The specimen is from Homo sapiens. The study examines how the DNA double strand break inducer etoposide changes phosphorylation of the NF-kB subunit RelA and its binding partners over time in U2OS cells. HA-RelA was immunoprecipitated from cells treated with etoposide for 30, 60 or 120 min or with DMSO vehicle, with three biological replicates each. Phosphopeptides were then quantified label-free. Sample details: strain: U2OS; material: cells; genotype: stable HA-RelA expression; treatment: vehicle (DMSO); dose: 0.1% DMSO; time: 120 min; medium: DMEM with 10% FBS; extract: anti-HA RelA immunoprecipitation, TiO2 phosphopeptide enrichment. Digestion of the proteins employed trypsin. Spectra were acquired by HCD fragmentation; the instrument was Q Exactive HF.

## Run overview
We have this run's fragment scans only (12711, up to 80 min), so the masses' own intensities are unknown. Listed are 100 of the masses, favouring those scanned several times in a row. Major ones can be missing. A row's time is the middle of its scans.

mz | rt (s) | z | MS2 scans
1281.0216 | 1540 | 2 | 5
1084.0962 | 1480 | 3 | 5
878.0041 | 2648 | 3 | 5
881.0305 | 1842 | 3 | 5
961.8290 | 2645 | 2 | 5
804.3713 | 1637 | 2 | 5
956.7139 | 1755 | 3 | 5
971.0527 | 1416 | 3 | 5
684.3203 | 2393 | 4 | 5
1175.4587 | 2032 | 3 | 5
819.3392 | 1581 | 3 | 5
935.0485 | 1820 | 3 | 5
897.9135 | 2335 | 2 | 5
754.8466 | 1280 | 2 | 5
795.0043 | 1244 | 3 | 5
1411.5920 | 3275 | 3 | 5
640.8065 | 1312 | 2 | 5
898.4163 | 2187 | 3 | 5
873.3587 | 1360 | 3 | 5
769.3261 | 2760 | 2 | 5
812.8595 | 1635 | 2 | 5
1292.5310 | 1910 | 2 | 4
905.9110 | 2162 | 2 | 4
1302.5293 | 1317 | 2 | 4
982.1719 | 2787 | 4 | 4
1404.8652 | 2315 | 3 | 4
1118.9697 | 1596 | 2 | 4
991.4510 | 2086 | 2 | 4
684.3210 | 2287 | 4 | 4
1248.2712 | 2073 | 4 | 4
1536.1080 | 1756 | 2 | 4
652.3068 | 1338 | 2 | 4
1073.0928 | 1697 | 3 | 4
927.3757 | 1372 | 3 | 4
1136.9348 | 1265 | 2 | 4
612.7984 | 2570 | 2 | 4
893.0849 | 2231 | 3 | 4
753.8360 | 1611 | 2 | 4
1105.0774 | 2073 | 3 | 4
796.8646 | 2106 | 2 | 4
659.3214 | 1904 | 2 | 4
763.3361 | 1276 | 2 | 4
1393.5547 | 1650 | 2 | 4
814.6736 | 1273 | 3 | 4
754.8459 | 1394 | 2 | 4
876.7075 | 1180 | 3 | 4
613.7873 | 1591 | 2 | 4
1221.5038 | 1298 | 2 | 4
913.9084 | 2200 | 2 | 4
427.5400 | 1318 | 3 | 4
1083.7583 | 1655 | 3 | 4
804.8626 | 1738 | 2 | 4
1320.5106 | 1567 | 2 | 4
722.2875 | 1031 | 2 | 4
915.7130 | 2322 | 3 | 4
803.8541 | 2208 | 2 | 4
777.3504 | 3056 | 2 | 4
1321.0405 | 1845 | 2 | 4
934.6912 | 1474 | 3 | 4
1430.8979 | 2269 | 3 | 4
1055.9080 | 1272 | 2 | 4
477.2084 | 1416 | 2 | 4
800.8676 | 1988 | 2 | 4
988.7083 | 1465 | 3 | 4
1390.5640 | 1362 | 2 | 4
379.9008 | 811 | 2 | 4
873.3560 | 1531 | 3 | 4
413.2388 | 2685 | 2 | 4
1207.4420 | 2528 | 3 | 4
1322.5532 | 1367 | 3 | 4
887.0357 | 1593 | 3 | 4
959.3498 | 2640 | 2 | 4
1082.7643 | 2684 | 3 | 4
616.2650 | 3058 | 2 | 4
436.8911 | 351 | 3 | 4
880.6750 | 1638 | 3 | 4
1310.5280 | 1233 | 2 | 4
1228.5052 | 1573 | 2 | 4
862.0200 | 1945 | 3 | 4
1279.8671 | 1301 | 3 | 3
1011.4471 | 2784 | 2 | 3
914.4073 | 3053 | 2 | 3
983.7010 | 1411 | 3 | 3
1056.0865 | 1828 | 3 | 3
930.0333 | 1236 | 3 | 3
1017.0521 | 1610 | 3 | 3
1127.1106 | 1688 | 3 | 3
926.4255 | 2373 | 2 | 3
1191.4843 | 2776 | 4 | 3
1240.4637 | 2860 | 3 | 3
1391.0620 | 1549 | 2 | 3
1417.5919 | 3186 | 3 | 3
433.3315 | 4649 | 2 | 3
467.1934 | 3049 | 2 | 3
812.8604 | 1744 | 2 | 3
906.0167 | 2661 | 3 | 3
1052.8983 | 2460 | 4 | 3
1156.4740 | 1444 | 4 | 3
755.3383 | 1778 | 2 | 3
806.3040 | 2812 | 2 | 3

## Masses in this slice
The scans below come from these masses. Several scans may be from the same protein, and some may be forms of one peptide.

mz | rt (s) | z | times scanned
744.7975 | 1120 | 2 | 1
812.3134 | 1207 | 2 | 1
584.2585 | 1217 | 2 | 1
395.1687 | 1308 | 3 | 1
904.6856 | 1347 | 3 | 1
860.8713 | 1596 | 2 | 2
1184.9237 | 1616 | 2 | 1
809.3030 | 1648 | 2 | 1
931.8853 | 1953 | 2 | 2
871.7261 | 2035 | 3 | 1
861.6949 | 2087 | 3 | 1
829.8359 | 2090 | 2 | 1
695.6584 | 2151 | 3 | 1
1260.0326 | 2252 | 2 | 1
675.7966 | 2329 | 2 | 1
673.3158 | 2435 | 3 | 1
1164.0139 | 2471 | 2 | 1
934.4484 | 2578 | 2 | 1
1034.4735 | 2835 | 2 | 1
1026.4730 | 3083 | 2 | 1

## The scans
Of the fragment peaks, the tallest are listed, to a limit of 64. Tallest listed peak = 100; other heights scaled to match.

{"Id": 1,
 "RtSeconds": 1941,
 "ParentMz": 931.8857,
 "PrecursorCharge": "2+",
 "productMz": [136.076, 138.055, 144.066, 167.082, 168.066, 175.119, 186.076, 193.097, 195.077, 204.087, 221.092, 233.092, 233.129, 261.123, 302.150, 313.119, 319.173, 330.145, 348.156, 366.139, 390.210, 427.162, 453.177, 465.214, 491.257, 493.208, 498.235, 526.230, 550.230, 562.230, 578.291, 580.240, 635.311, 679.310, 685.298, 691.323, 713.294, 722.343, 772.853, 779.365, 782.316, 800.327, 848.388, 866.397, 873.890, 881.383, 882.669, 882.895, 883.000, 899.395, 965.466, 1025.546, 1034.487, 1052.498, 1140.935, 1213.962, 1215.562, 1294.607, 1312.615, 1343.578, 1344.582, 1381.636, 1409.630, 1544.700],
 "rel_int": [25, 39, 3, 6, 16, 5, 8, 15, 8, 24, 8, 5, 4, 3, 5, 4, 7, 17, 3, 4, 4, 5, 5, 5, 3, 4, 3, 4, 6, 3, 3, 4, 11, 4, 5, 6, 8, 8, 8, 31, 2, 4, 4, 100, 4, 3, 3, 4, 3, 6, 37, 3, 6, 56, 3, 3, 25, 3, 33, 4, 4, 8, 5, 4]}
Peak assignments: 175.12 (y1 +R); 319.17 (y3 +GS); 390.21 (y4 +A); 491.26 (y5 +T); 578.29 (y6 +S); 635.31 (y7 +G); 722.34 (y8 +S); 779.37 (y9 +G); 866.40 (y10 +S); 965.47 (y11 +V); 1052.50 (y12 +S); 1215.56 (y13 +Y); 1312.62 (y14 +P); 221.09 (b2 +GY); 848.39 (y10-H2O); 1034.49 (y12-H2O); 1294.61 (y14-H2O); 1381.64 (y15-H3PO4); 691.32 (y15-H3PO4++); 1544.70 (y16-H3PO4); 772.85 (y16-H3PO4++); 453.18 (b4-H3PO4); 550.23 (b5-H3PO4); 713.29 (b6-H3PO4); 800.33 (b7-H3PO4); 899.40 (b8-H3PO4); 193.10 (a2); 882.90 (p-H3PO4++); 233.13 (int PY-CO); 261.12 (int PY); 330.15 (int PYS-H2O); 348.16 (int PYS); 136.08 (Y immonium)
Leading candidate: GYYS[Phospho]PYSVSGSGSTAGSR (99%)
From: Plectin (PLEC, Q15149)

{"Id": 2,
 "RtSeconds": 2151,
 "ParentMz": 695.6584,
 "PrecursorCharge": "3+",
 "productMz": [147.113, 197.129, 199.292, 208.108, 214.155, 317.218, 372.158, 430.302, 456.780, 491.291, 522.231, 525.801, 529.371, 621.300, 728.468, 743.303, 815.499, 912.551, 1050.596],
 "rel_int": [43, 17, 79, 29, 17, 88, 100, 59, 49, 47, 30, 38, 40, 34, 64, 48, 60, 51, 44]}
Peak assignments: 147.11 (y1 +K); 317.22 (y3 +GL); 430.30 (y4 +I); 529.37 (y5 +V); 728.47 (y7 +AQ); 815.50 (y8 +S); 912.55 (y9 +P); 456.78 (y9++); 491.29 (y10-H3PO4++); 372.16 (b3-NH3); 743.30 (b6-H2O); 214.16 (a2)
Leading candidate: QLM[Oxidation]EQDASSS[Phospho]PSAQVIGLK (75%) or QLM[Oxidation]EQDAS[Phospho]SSPSAQVIGLK (10%) or QLM[Oxidation]EQDASS[Phospho]SPSAQVIGLK (5%)
The fragments leave the site open.
From: Oxysterol-binding protein-related protein 3 (OSBPL3, Q9H4L5)

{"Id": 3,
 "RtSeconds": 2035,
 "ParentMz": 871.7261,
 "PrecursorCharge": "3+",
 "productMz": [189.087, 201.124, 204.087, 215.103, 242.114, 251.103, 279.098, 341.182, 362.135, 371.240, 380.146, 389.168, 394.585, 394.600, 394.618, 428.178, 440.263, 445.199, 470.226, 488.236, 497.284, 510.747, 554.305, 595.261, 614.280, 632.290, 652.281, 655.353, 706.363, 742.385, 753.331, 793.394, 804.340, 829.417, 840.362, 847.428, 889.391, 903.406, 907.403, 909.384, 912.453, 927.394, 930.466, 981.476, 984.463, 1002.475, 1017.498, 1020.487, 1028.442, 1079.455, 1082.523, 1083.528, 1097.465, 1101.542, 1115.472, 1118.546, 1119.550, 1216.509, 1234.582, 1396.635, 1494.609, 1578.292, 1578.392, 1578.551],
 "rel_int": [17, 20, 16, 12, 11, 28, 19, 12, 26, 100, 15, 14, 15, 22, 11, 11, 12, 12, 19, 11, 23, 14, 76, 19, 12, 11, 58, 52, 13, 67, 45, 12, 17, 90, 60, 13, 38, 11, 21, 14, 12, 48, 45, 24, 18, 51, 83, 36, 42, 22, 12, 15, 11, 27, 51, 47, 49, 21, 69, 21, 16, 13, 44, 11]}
Peak assignments: 371.24 (y3 +PVR); 595.26 (y5 +GS[Phospho]); 652.28 (y6 +G); 753.33 (y7 +T); 840.36 (y8 +S); 927.39 (y9 +S); 1028.44 (y10 +T); 1115.47 (y11 +S); 1494.61 (y14 +DYT); 201.12 (b2 +VT); 488.24 (b5 +GTE); 632.29 (b7 +GS); 907.40 (b10 +SST); 1020.49 (b11 +L); 1119.55 (b12 +V); 1234.58 (b13 +D); 440.26 (y4-H3PO4); 497.28 (y5-H3PO4); 554.31 (y6-H3PO4); 655.35 (y7-H3PO4); 742.39 (y8-H3PO4); 829.42 (y9-H3PO4); 909.38 (y9-H2O); 930.47 (y10-H3PO4); 1017.50 (y11-H3PO4); 1097.47 (y11-H2O); 1118.55 (y12-H3PO4); 1396.64 (y14-H3PO4); 341.18 (b4-H2O); 470.23 (b5-H2O); 614.28 (b7-H2O); 889.39 (b10-H2O); 1002.48 (b11-H2O); 1101.54 (b12-H2O); 189.09 (int ST); 215.10 (int VD); 251.10 (int DY-CO); 279.10 (int DY); 362.14 (int DYT-H2O); 380.15 (int DYT); 389.17 (int TGTE)
Leading candidate: VTGTEGSSSTLVDYTSTSSTGGS[Phospho]PVR (99%)
From: E3 ubiquitin-protein ligase RBBP6 (RBBP6, Q7Z6E9)

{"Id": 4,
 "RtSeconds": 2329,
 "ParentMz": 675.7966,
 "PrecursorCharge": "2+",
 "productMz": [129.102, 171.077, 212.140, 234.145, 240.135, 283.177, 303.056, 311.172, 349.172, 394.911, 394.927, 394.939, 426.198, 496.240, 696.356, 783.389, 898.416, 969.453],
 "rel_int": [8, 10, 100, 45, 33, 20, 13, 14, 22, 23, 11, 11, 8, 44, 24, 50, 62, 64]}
Peak assignments: 234.15 (y2 +SK); 349.17 (y3 +D); 496.24 (y4 +F); 696.36 (y6 +SI); 783.39 (y7 +S); 898.42 (y8 +D); 969.45 (y9 +A); 129.10 (y1-H2O); 171.08 (b2-H3PO4)
Leading candidate: TS[Phospho]LADSSIFDSK (75%) or T[Phospho]SLADSSIFDSK (20%)
The fragments leave the site open.
From: Protein ECT2 (ECT2, Q9H8V3)

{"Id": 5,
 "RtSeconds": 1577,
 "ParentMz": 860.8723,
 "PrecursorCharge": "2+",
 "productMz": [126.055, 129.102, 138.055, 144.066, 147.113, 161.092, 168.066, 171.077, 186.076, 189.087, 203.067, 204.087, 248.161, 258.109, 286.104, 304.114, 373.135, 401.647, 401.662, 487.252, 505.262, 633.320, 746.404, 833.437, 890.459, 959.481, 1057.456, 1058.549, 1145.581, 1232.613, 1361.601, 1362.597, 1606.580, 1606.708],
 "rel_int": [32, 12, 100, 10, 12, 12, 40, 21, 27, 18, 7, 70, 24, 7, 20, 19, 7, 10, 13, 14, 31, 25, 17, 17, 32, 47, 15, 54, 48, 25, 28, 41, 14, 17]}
Peak assignments: 147.11 (y1 +K); 248.16 (y2 +T); 505.26 (y4 +QE); 633.32 (y5 +Q); 746.40 (y6 +L); 833.44 (y7 +S); 890.46 (y8 +G); 1057.46 (y9 +S[Phospho]); 189.09 (b2 +ST); 304.11 (b3 +D); 129.10 (y1-H2O); 487.25 (y4-H2O); 959.48 (y9-H3PO4); 1058.55 (y10-H3PO4); 1145.58 (y11-H3PO4); 1232.61 (y12-H3PO4); 171.08 (b2-H2O); 286.10 (b3-H2O); 373.14 (b4-H2O); 161.09 (a2); 203.07 (int DS); 258.11 (int QE)
Leading candidate: STDSSSVS[Phospho]GSLQQETK (99%)
From: Caspase activity and apoptosis inhibitor 1 (CAAP1, Q9H8G2)

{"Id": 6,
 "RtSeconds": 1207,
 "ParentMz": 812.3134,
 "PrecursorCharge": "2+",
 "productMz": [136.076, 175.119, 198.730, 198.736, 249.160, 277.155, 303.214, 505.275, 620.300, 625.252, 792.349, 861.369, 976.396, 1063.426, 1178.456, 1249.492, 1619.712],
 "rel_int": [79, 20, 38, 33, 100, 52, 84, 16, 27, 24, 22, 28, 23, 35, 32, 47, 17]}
Peak assignments: 175.12 (y1 +R); 303.21 (y2 +K); 505.28 (y4 +SD); 620.30 (y5 +D); 792.35 (y7 +GD); 277.16 (b2 +LY); 861.37 (y8-H3PO4); 976.40 (y9-H3PO4); 1063.43 (y10-H3PO4); 1178.46 (y11-H3PO4); 1249.49 (y12-H3PO4); 625.25 (y12-H3PO4++); 249.16 (a2); 136.08 (Y immonium)
Leading candidate: LYADSDS[Phospho]GDDSDKR (98%)
From: Kinesin-like protein KIF1C (KIF1C, O43896)

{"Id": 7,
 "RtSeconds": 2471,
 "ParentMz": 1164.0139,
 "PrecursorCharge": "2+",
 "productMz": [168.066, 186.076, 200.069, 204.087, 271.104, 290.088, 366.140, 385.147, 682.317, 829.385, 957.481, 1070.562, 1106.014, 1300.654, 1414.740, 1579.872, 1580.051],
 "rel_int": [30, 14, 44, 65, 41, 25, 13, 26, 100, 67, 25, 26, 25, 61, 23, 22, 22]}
Peak assignments: 271.10 (y2 +HD); 385.15 (y3 +N); 682.32 (y6 +PSI); 829.39 (y7 +F); 957.48 (y8 +K); 1070.56 (y9 +L); 1300.65 (y11 +TE)
Leading candidate: SGSSS[Phospho]PDSEITELKFPSINHD (30%) or SGSSSPDS[Phospho]EITELKFPSINHD (20%) or SGSS[Phospho]SPDSEITELKFPSINHD (20%) or SGS[Phospho]SSPDSEITELKFPSINHD (15%)
The fragments leave the site open.
From: CTP synthase 1 (CTPS1, P17812), if the peptide is right

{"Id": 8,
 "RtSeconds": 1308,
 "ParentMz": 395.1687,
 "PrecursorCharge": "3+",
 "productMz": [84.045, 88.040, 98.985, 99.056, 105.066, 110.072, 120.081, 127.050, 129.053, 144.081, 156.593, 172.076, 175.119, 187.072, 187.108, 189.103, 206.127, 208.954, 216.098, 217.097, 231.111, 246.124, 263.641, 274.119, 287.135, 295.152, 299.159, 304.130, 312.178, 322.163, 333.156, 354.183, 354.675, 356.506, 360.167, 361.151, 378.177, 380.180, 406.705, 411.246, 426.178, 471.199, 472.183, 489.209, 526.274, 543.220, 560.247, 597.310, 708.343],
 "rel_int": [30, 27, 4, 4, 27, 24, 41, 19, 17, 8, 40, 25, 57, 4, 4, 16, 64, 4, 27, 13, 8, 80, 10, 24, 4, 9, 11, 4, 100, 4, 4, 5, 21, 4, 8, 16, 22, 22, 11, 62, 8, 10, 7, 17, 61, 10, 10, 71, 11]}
Peak assignments: 175.12 (y1 +R); 312.18 (y2 +H); 156.59 (y2++); 411.25 (y3 +V); 206.13 (y3++); 526.27 (y4 +D); 263.64 (y4++); 597.31 (y5 +A); 299.16 (y5++); 406.71 (y7++ +SQ); 295.15 (y2-NH3); 708.34 (y6-NH3); 354.18 (y6-H2O++); 354.68 (y6-NH3++); 127.05 (b2-H3PO4); 274.12 (b3-H3PO4); 361.15 (b4-H3PO4); 489.21 (b5-H3PO4); 560.25 (b6-H3PO4); 187.07 (int AD); 216.10 (int SQ); 287.14 (int SQA); 84.05 (Q-NH3 immonium); 88.04 (D immonium); 110.07 (H immonium); 120.08 (F immonium)
Leading candidate: GS[Phospho]FSQADVHR (98%)
From: Transcription factor p65 (RELA, Q04206)

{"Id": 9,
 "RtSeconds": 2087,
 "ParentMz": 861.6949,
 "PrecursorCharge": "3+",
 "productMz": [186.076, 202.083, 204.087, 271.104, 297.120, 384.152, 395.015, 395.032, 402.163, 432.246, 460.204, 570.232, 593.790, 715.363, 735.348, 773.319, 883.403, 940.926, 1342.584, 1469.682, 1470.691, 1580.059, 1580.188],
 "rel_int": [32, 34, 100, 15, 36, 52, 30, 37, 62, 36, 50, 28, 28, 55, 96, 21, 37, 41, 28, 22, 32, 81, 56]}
Peak assignments: 432.25 (y4); 715.36 (y7 +GPE); 593.79 (y11++); 1469.68 (y14 +PGE); 735.35 (y14++); 402.16 (b4); 773.32 (b7 +WNA); 297.12 (b3-H2O); 384.15 (b4-H2O); 570.23 (b5-H2O); 202.08 (int SN); 1470.69 (y14 isotope)
Leading candidate: [Acetyl]-ASNSWNASSS[Phospho]PGEAREDGPEGLDK (60%) or [Acetyl]-ASNSWNAS[Phospho]SSPGEAREDGPEGLDK (15%) or [Acetyl]-ASNSWNASS[Phospho]SPGEAREDGPEGLDK (15%)
The fragments leave the site open.
From: Transcriptional enhancer factor TEF-5 (TEAD3, Q99594)

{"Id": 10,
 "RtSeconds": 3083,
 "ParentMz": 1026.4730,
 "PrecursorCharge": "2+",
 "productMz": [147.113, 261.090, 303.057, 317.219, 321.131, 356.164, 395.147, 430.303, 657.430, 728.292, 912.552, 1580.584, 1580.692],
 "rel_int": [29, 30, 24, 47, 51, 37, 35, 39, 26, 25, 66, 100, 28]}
Peak assignments: 147.11 (y1 +K); 317.22 (y3 +GL); 430.30 (y4 +I); 657.43 (y6 +QV); 912.55 (y9 +PSA); 356.16 (b3 +[Gln->pyro-Glu]-QLM); 728.29 (b6 +EQD); 261.09 (int ME)
Leading candidate: [Gln->pyro-Glu]-QLMEQDASSS[Phospho]PSAQVIGLK (60%) or [Gln->pyro-Glu]-QLMEQDAS[Phospho]SSPSAQVIGLK (20%) or [Gln->pyro-Glu]-QLMEQDASS[Phospho]SPSAQVIGLK (10%)
The fragments leave the site open.
From: Oxysterol-binding protein-related protein 3 (OSBPL3, Q9H4L5)

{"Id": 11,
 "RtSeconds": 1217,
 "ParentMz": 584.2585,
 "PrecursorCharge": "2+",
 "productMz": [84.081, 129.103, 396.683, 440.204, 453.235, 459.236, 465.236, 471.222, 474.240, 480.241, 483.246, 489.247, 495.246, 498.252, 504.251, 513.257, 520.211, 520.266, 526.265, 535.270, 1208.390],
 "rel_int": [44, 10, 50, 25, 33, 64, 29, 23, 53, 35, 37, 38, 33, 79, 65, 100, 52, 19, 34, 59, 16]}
Peak assignments: no ion series assigned
Leading candidate: not identified

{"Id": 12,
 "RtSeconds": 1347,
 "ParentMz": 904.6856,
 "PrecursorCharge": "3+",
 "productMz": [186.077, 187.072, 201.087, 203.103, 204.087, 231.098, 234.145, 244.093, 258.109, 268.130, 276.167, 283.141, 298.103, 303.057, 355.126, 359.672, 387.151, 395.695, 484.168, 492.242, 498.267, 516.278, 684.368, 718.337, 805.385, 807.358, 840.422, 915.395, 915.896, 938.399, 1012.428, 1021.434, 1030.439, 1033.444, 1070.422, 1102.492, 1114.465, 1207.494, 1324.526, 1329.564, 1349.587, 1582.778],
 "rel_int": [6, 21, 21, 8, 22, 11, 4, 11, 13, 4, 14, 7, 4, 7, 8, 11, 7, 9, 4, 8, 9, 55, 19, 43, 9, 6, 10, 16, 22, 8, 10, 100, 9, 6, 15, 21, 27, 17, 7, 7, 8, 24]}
Peak assignments: 276.17 (y2 +TR); 492.24 (y4 +SE); 718.34 (y6 +PE); 359.67 (y6++); 1033.44 (y9 +EGE); 1070.42 (y18++); 201.09 (b2 +AE); 258.11 (b3 +G); 387.15 (b4 +E); 807.36 (y14-H3PO4++); 915.40 (y16-H3PO4++); 1021.43 (y18-H3PO4++); 1114.47 (y20-H3PO4++); 1207.49 (y22-H3PO4++); 187.07 (int EG); 203.10 (int ET-CO); 231.10 (int ET); 244.09 (int GEG); 915.90 (y16-H3PO4++ isotope)
Leading candidate: AEGEGEPDSEREPES[Phospho]EGEPESETR (85%) or AEGEGEPDS[Phospho]EREPESEGEPESETR (5%)
The fragments leave the site open.
From: Transcription elongation factor A protein-like 2 (TCEAL2, Q9H3H9)

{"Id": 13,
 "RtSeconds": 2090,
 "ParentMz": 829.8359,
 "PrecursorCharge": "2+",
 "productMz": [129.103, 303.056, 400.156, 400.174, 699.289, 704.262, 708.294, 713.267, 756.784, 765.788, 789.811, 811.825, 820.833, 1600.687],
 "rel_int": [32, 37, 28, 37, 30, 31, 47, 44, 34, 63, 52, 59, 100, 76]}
Peak assignments: no ion series assigned
Leading candidate: no peptide assigned

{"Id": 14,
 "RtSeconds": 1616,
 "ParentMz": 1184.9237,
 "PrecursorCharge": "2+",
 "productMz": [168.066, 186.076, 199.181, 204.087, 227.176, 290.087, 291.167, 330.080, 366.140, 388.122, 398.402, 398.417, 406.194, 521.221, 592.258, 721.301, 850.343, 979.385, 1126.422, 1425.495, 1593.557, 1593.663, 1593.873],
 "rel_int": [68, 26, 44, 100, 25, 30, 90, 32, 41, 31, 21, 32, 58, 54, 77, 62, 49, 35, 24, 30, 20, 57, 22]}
Peak assignments: 291.17 (y3 +GSK); 406.19 (y4 +D); 521.22 (y5 +D); 592.26 (y6 +A); 721.30 (y7 +E); 850.34 (y8 +E); 979.39 (y9 +E); 1126.42 (y10 +M[Oxidation]); 227.18 (b2 +IL); 1425.50 (y13-H3PO4); 199.18 (a2)
Leading candidate: ILEGDNGM[Oxidation]DS[Phospho]DM[Oxidation]EEEADDGSK (99%)
From: Caspase activity and apoptosis inhibitor 1 (CAAP1, Q9H8G2)

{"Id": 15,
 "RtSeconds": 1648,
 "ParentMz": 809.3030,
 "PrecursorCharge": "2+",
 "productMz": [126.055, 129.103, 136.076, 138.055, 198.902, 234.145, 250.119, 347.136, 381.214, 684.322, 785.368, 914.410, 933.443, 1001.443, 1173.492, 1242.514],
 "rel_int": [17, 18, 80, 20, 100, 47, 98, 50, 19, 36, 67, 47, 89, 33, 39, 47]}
Peak assignments: 234.15 (y2 +SK); 381.21 (y3 +F); 684.32 (y6 +SSE); 785.37 (y7 +T); 914.41 (y8 +E); 1001.44 (y9 +S); 1173.49 (y11 +DG); 129.10 (y1-H2O); 1242.51 (y12-H3PO4); 347.14 (b3-H3PO4); 250.12 (a2); 136.08 (Y immonium)
Leading candidate: NYS[Phospho]DGSETSSEFSK (99%)
From: Oxysterol-binding protein-related protein 3 (OSBPL3, Q9H4L5)

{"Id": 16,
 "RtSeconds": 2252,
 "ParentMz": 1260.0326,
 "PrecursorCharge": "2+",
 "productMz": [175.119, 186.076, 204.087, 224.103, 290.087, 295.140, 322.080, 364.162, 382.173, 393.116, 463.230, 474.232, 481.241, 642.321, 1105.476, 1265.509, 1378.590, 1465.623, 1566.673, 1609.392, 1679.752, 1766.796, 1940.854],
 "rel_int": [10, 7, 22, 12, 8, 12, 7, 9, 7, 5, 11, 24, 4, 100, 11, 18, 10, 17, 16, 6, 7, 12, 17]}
Peak assignments: 175.12 (y1 +R); 474.23 (y4 +PSD); 642.32 (y6 +PA); 1105.48 (y11); 1265.51 (y12 +C[Carbamidomethyl]); 1378.59 (y13 +L); 1465.62 (y14 +S); 1566.67 (y15 +T); 1679.75 (y16 +L); 1766.80 (y17 +S); 1940.85 (y19 +SS); 322.08 (b3 +S[Phospho]PG); 393.12 (b4 +A); 224.10 (b3-H3PO4); 295.14 (b4-H3PO4); 382.17 (b5-H3PO4); 481.24 (b6-H3PO4)
Leading candidate: S[Phospho]PGASVSSSLTSLC[Carbamidomethyl]SSSSDPAPSDR (99%)
From: NHS-like protein 3 (NHSL3, Q9P206)

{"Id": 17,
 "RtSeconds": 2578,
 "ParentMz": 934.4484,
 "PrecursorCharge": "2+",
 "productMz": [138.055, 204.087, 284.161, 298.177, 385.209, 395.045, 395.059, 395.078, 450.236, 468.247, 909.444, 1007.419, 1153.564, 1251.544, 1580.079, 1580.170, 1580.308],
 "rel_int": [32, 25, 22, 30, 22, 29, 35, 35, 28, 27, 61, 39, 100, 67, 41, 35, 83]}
Peak assignments: no ion series assigned
Leading candidate: none found

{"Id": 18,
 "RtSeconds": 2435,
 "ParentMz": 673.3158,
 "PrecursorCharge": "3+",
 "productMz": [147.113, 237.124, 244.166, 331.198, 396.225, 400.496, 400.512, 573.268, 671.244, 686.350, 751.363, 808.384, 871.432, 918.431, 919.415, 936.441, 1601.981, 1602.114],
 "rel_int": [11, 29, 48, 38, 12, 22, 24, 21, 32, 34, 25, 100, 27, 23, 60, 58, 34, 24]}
Peak assignments: 147.11 (y1 +K); 244.17 (y2 +P); 331.20 (y3 +S); 751.36 (y7); 808.38 (y8 +G); 936.44 (y9 +Q); 671.24 (b6); 918.43 (y9-H2O); 919.42 (y9-NH3); 573.27 (b6-H3PO4); 686.35 (b7-H3PO4); 871.43 (b9-H3PO4); 237.12 (a2); 396.23 (int PAIN)
Leading candidate: TYS[Phospho]APAINAIQGGSFESPK (60%) or T[Phospho]YSAPAINAIQGGSFESPK (40%)
The fragments leave the site open.
From: Oxysterol-binding protein-related protein 3 (OSBPL3, Q9H4L5)

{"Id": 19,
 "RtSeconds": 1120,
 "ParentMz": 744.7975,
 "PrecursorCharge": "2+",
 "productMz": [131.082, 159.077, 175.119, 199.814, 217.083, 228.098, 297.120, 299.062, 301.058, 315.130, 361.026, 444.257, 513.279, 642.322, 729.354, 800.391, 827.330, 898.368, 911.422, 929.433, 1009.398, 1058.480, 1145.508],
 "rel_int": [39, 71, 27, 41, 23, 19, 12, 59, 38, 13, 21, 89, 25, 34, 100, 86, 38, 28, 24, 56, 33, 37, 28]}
Peak assignments: 175.12 (y1 +R); 444.26 (y4 +PTA); 827.33 (y7 +SES[Phospho]); 898.37 (y8 +A); 159.08 (b2 +SA); 513.28 (y5-H3PO4); 642.32 (y6-H3PO4); 729.35 (y7-H3PO4); 800.39 (y8-H3PO4); 929.43 (y9-H3PO4); 1009.40 (y9-H2O); 1058.48 (y10-H3PO4); 1145.51 (y11-H3PO4); 228.10 (b3-H2O); 315.13 (b4-H2O); 131.08 (a2); 217.08 (int SE)
Leading candidate: SASSEEASES[Phospho]PTAR (99%)
From: BCL-6 corepressor-like protein 1 (BCORL1, Q5H9F3)

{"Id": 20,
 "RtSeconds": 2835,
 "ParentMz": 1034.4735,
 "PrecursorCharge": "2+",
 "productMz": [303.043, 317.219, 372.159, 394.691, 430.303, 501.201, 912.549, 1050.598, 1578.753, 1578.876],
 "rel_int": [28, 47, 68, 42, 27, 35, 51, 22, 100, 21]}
Peak assignments: 317.22 (y3 +GLK); 430.30 (y4 +I); 912.55 (y9); 372.16 (b3 +[Gln->pyro-Glu]-QLM[Oxidation]); 501.20 (b4 +E)
Leading candidate: [Gln->pyro-Glu]-QLM[Oxidation]EQDASSS[Phospho]PSAQVIGLK (70%) or [Gln->pyro-Glu]-QLM[Oxidation]EQDASS[Phospho]SPSAQVIGLK (10%) or [Gln->pyro-Glu]-QLM[Oxidation]EQDAS[Phospho]SSPSAQVIGLK (10%)
The fragments leave the site open.
From: Oxysterol-binding protein-related protein 3 (OSBPL3, Q9H4L5)

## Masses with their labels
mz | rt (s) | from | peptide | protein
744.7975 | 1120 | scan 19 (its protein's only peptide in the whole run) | SASSEEASES[Phospho]PTAR | BCORL1 (rests on one peptide)
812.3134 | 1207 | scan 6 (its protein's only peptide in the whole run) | LYADSDS[Phospho]GDDSDKR | KIF1C (rests on one peptide)
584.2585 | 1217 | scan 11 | unassigned | -
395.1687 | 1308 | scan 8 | GS[Phospho]FSQADVHR | RELA
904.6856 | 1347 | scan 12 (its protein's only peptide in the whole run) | AEGEGEPDSEREPES[Phospho]EGEPESETR (site uncertain) | TCEAL2 (rests on one peptide)
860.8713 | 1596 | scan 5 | STDSSSVS[Phospho]GSLQQETK | CAAP1
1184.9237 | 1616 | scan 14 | ILEGDNGM[Oxidation]DS[Phospho]DM[Oxidation]EEEADDGSK | CAAP1
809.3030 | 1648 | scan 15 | NYS[Phospho]DGSETSSEFSK | OSBPL3
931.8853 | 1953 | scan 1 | GYYS[Phospho]PYSVSGSGSTAGSR | PLEC
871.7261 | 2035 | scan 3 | VTGTEGSSSTLVDYTSTSSTGGS[Phospho]PVR | RBBP6
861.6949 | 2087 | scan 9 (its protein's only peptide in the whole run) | [Acetyl]-ASNSWNASSS[Phospho]PGEAREDGPEGLDK (site uncertain) | TEAD3 (rests on one peptide)
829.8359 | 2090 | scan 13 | unassigned | -
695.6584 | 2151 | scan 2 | QLM[Oxidation]EQDASSS[Phospho]PSAQVIGLK (site uncertain) | OSBPL3
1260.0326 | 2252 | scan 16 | S[Phospho]PGASVSSSLTSLC[Carbamidomethyl]SSSSDPAPSDR | NHSL3
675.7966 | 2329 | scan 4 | TS[Phospho]LADSSIFDSK (site uncertain) | ECT2
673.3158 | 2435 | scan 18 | TYS[Phospho]APAINAIQGGSFESPK (site uncertain) | OSBPL3
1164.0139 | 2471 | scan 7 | SGSSS[Phospho]PDSEITELKFPSINHD (only a guess) | CTPS1, if the peptide is right
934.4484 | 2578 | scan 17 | unassigned | -
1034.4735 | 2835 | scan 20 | [Gln->pyro-Glu]-QLM[Oxidation]EQDASSS[Phospho]PSAQVIGLK (site uncertain) | OSBPL3
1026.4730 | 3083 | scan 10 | [Gln->pyro-Glu]-QLMEQDASSS[Phospho]PSAQVIGLK (site uncertain) | OSBPL3

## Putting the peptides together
- Scans 2, 10, 15, 18 and 20: 3 peptides of Oxysterol-binding protein-related protein 3 (OSBPL3, Q9H4L5). These scans cover residues 249-267, 318-331 and 363-381 of its 887 residues.
- Scans 5 and 14: 2 peptides of Caspase activity and apoptosis inhibitor 1 (CAAP1, Q9H8G2). These scans cover residues 89-104 and 194-214 of its 361 residues.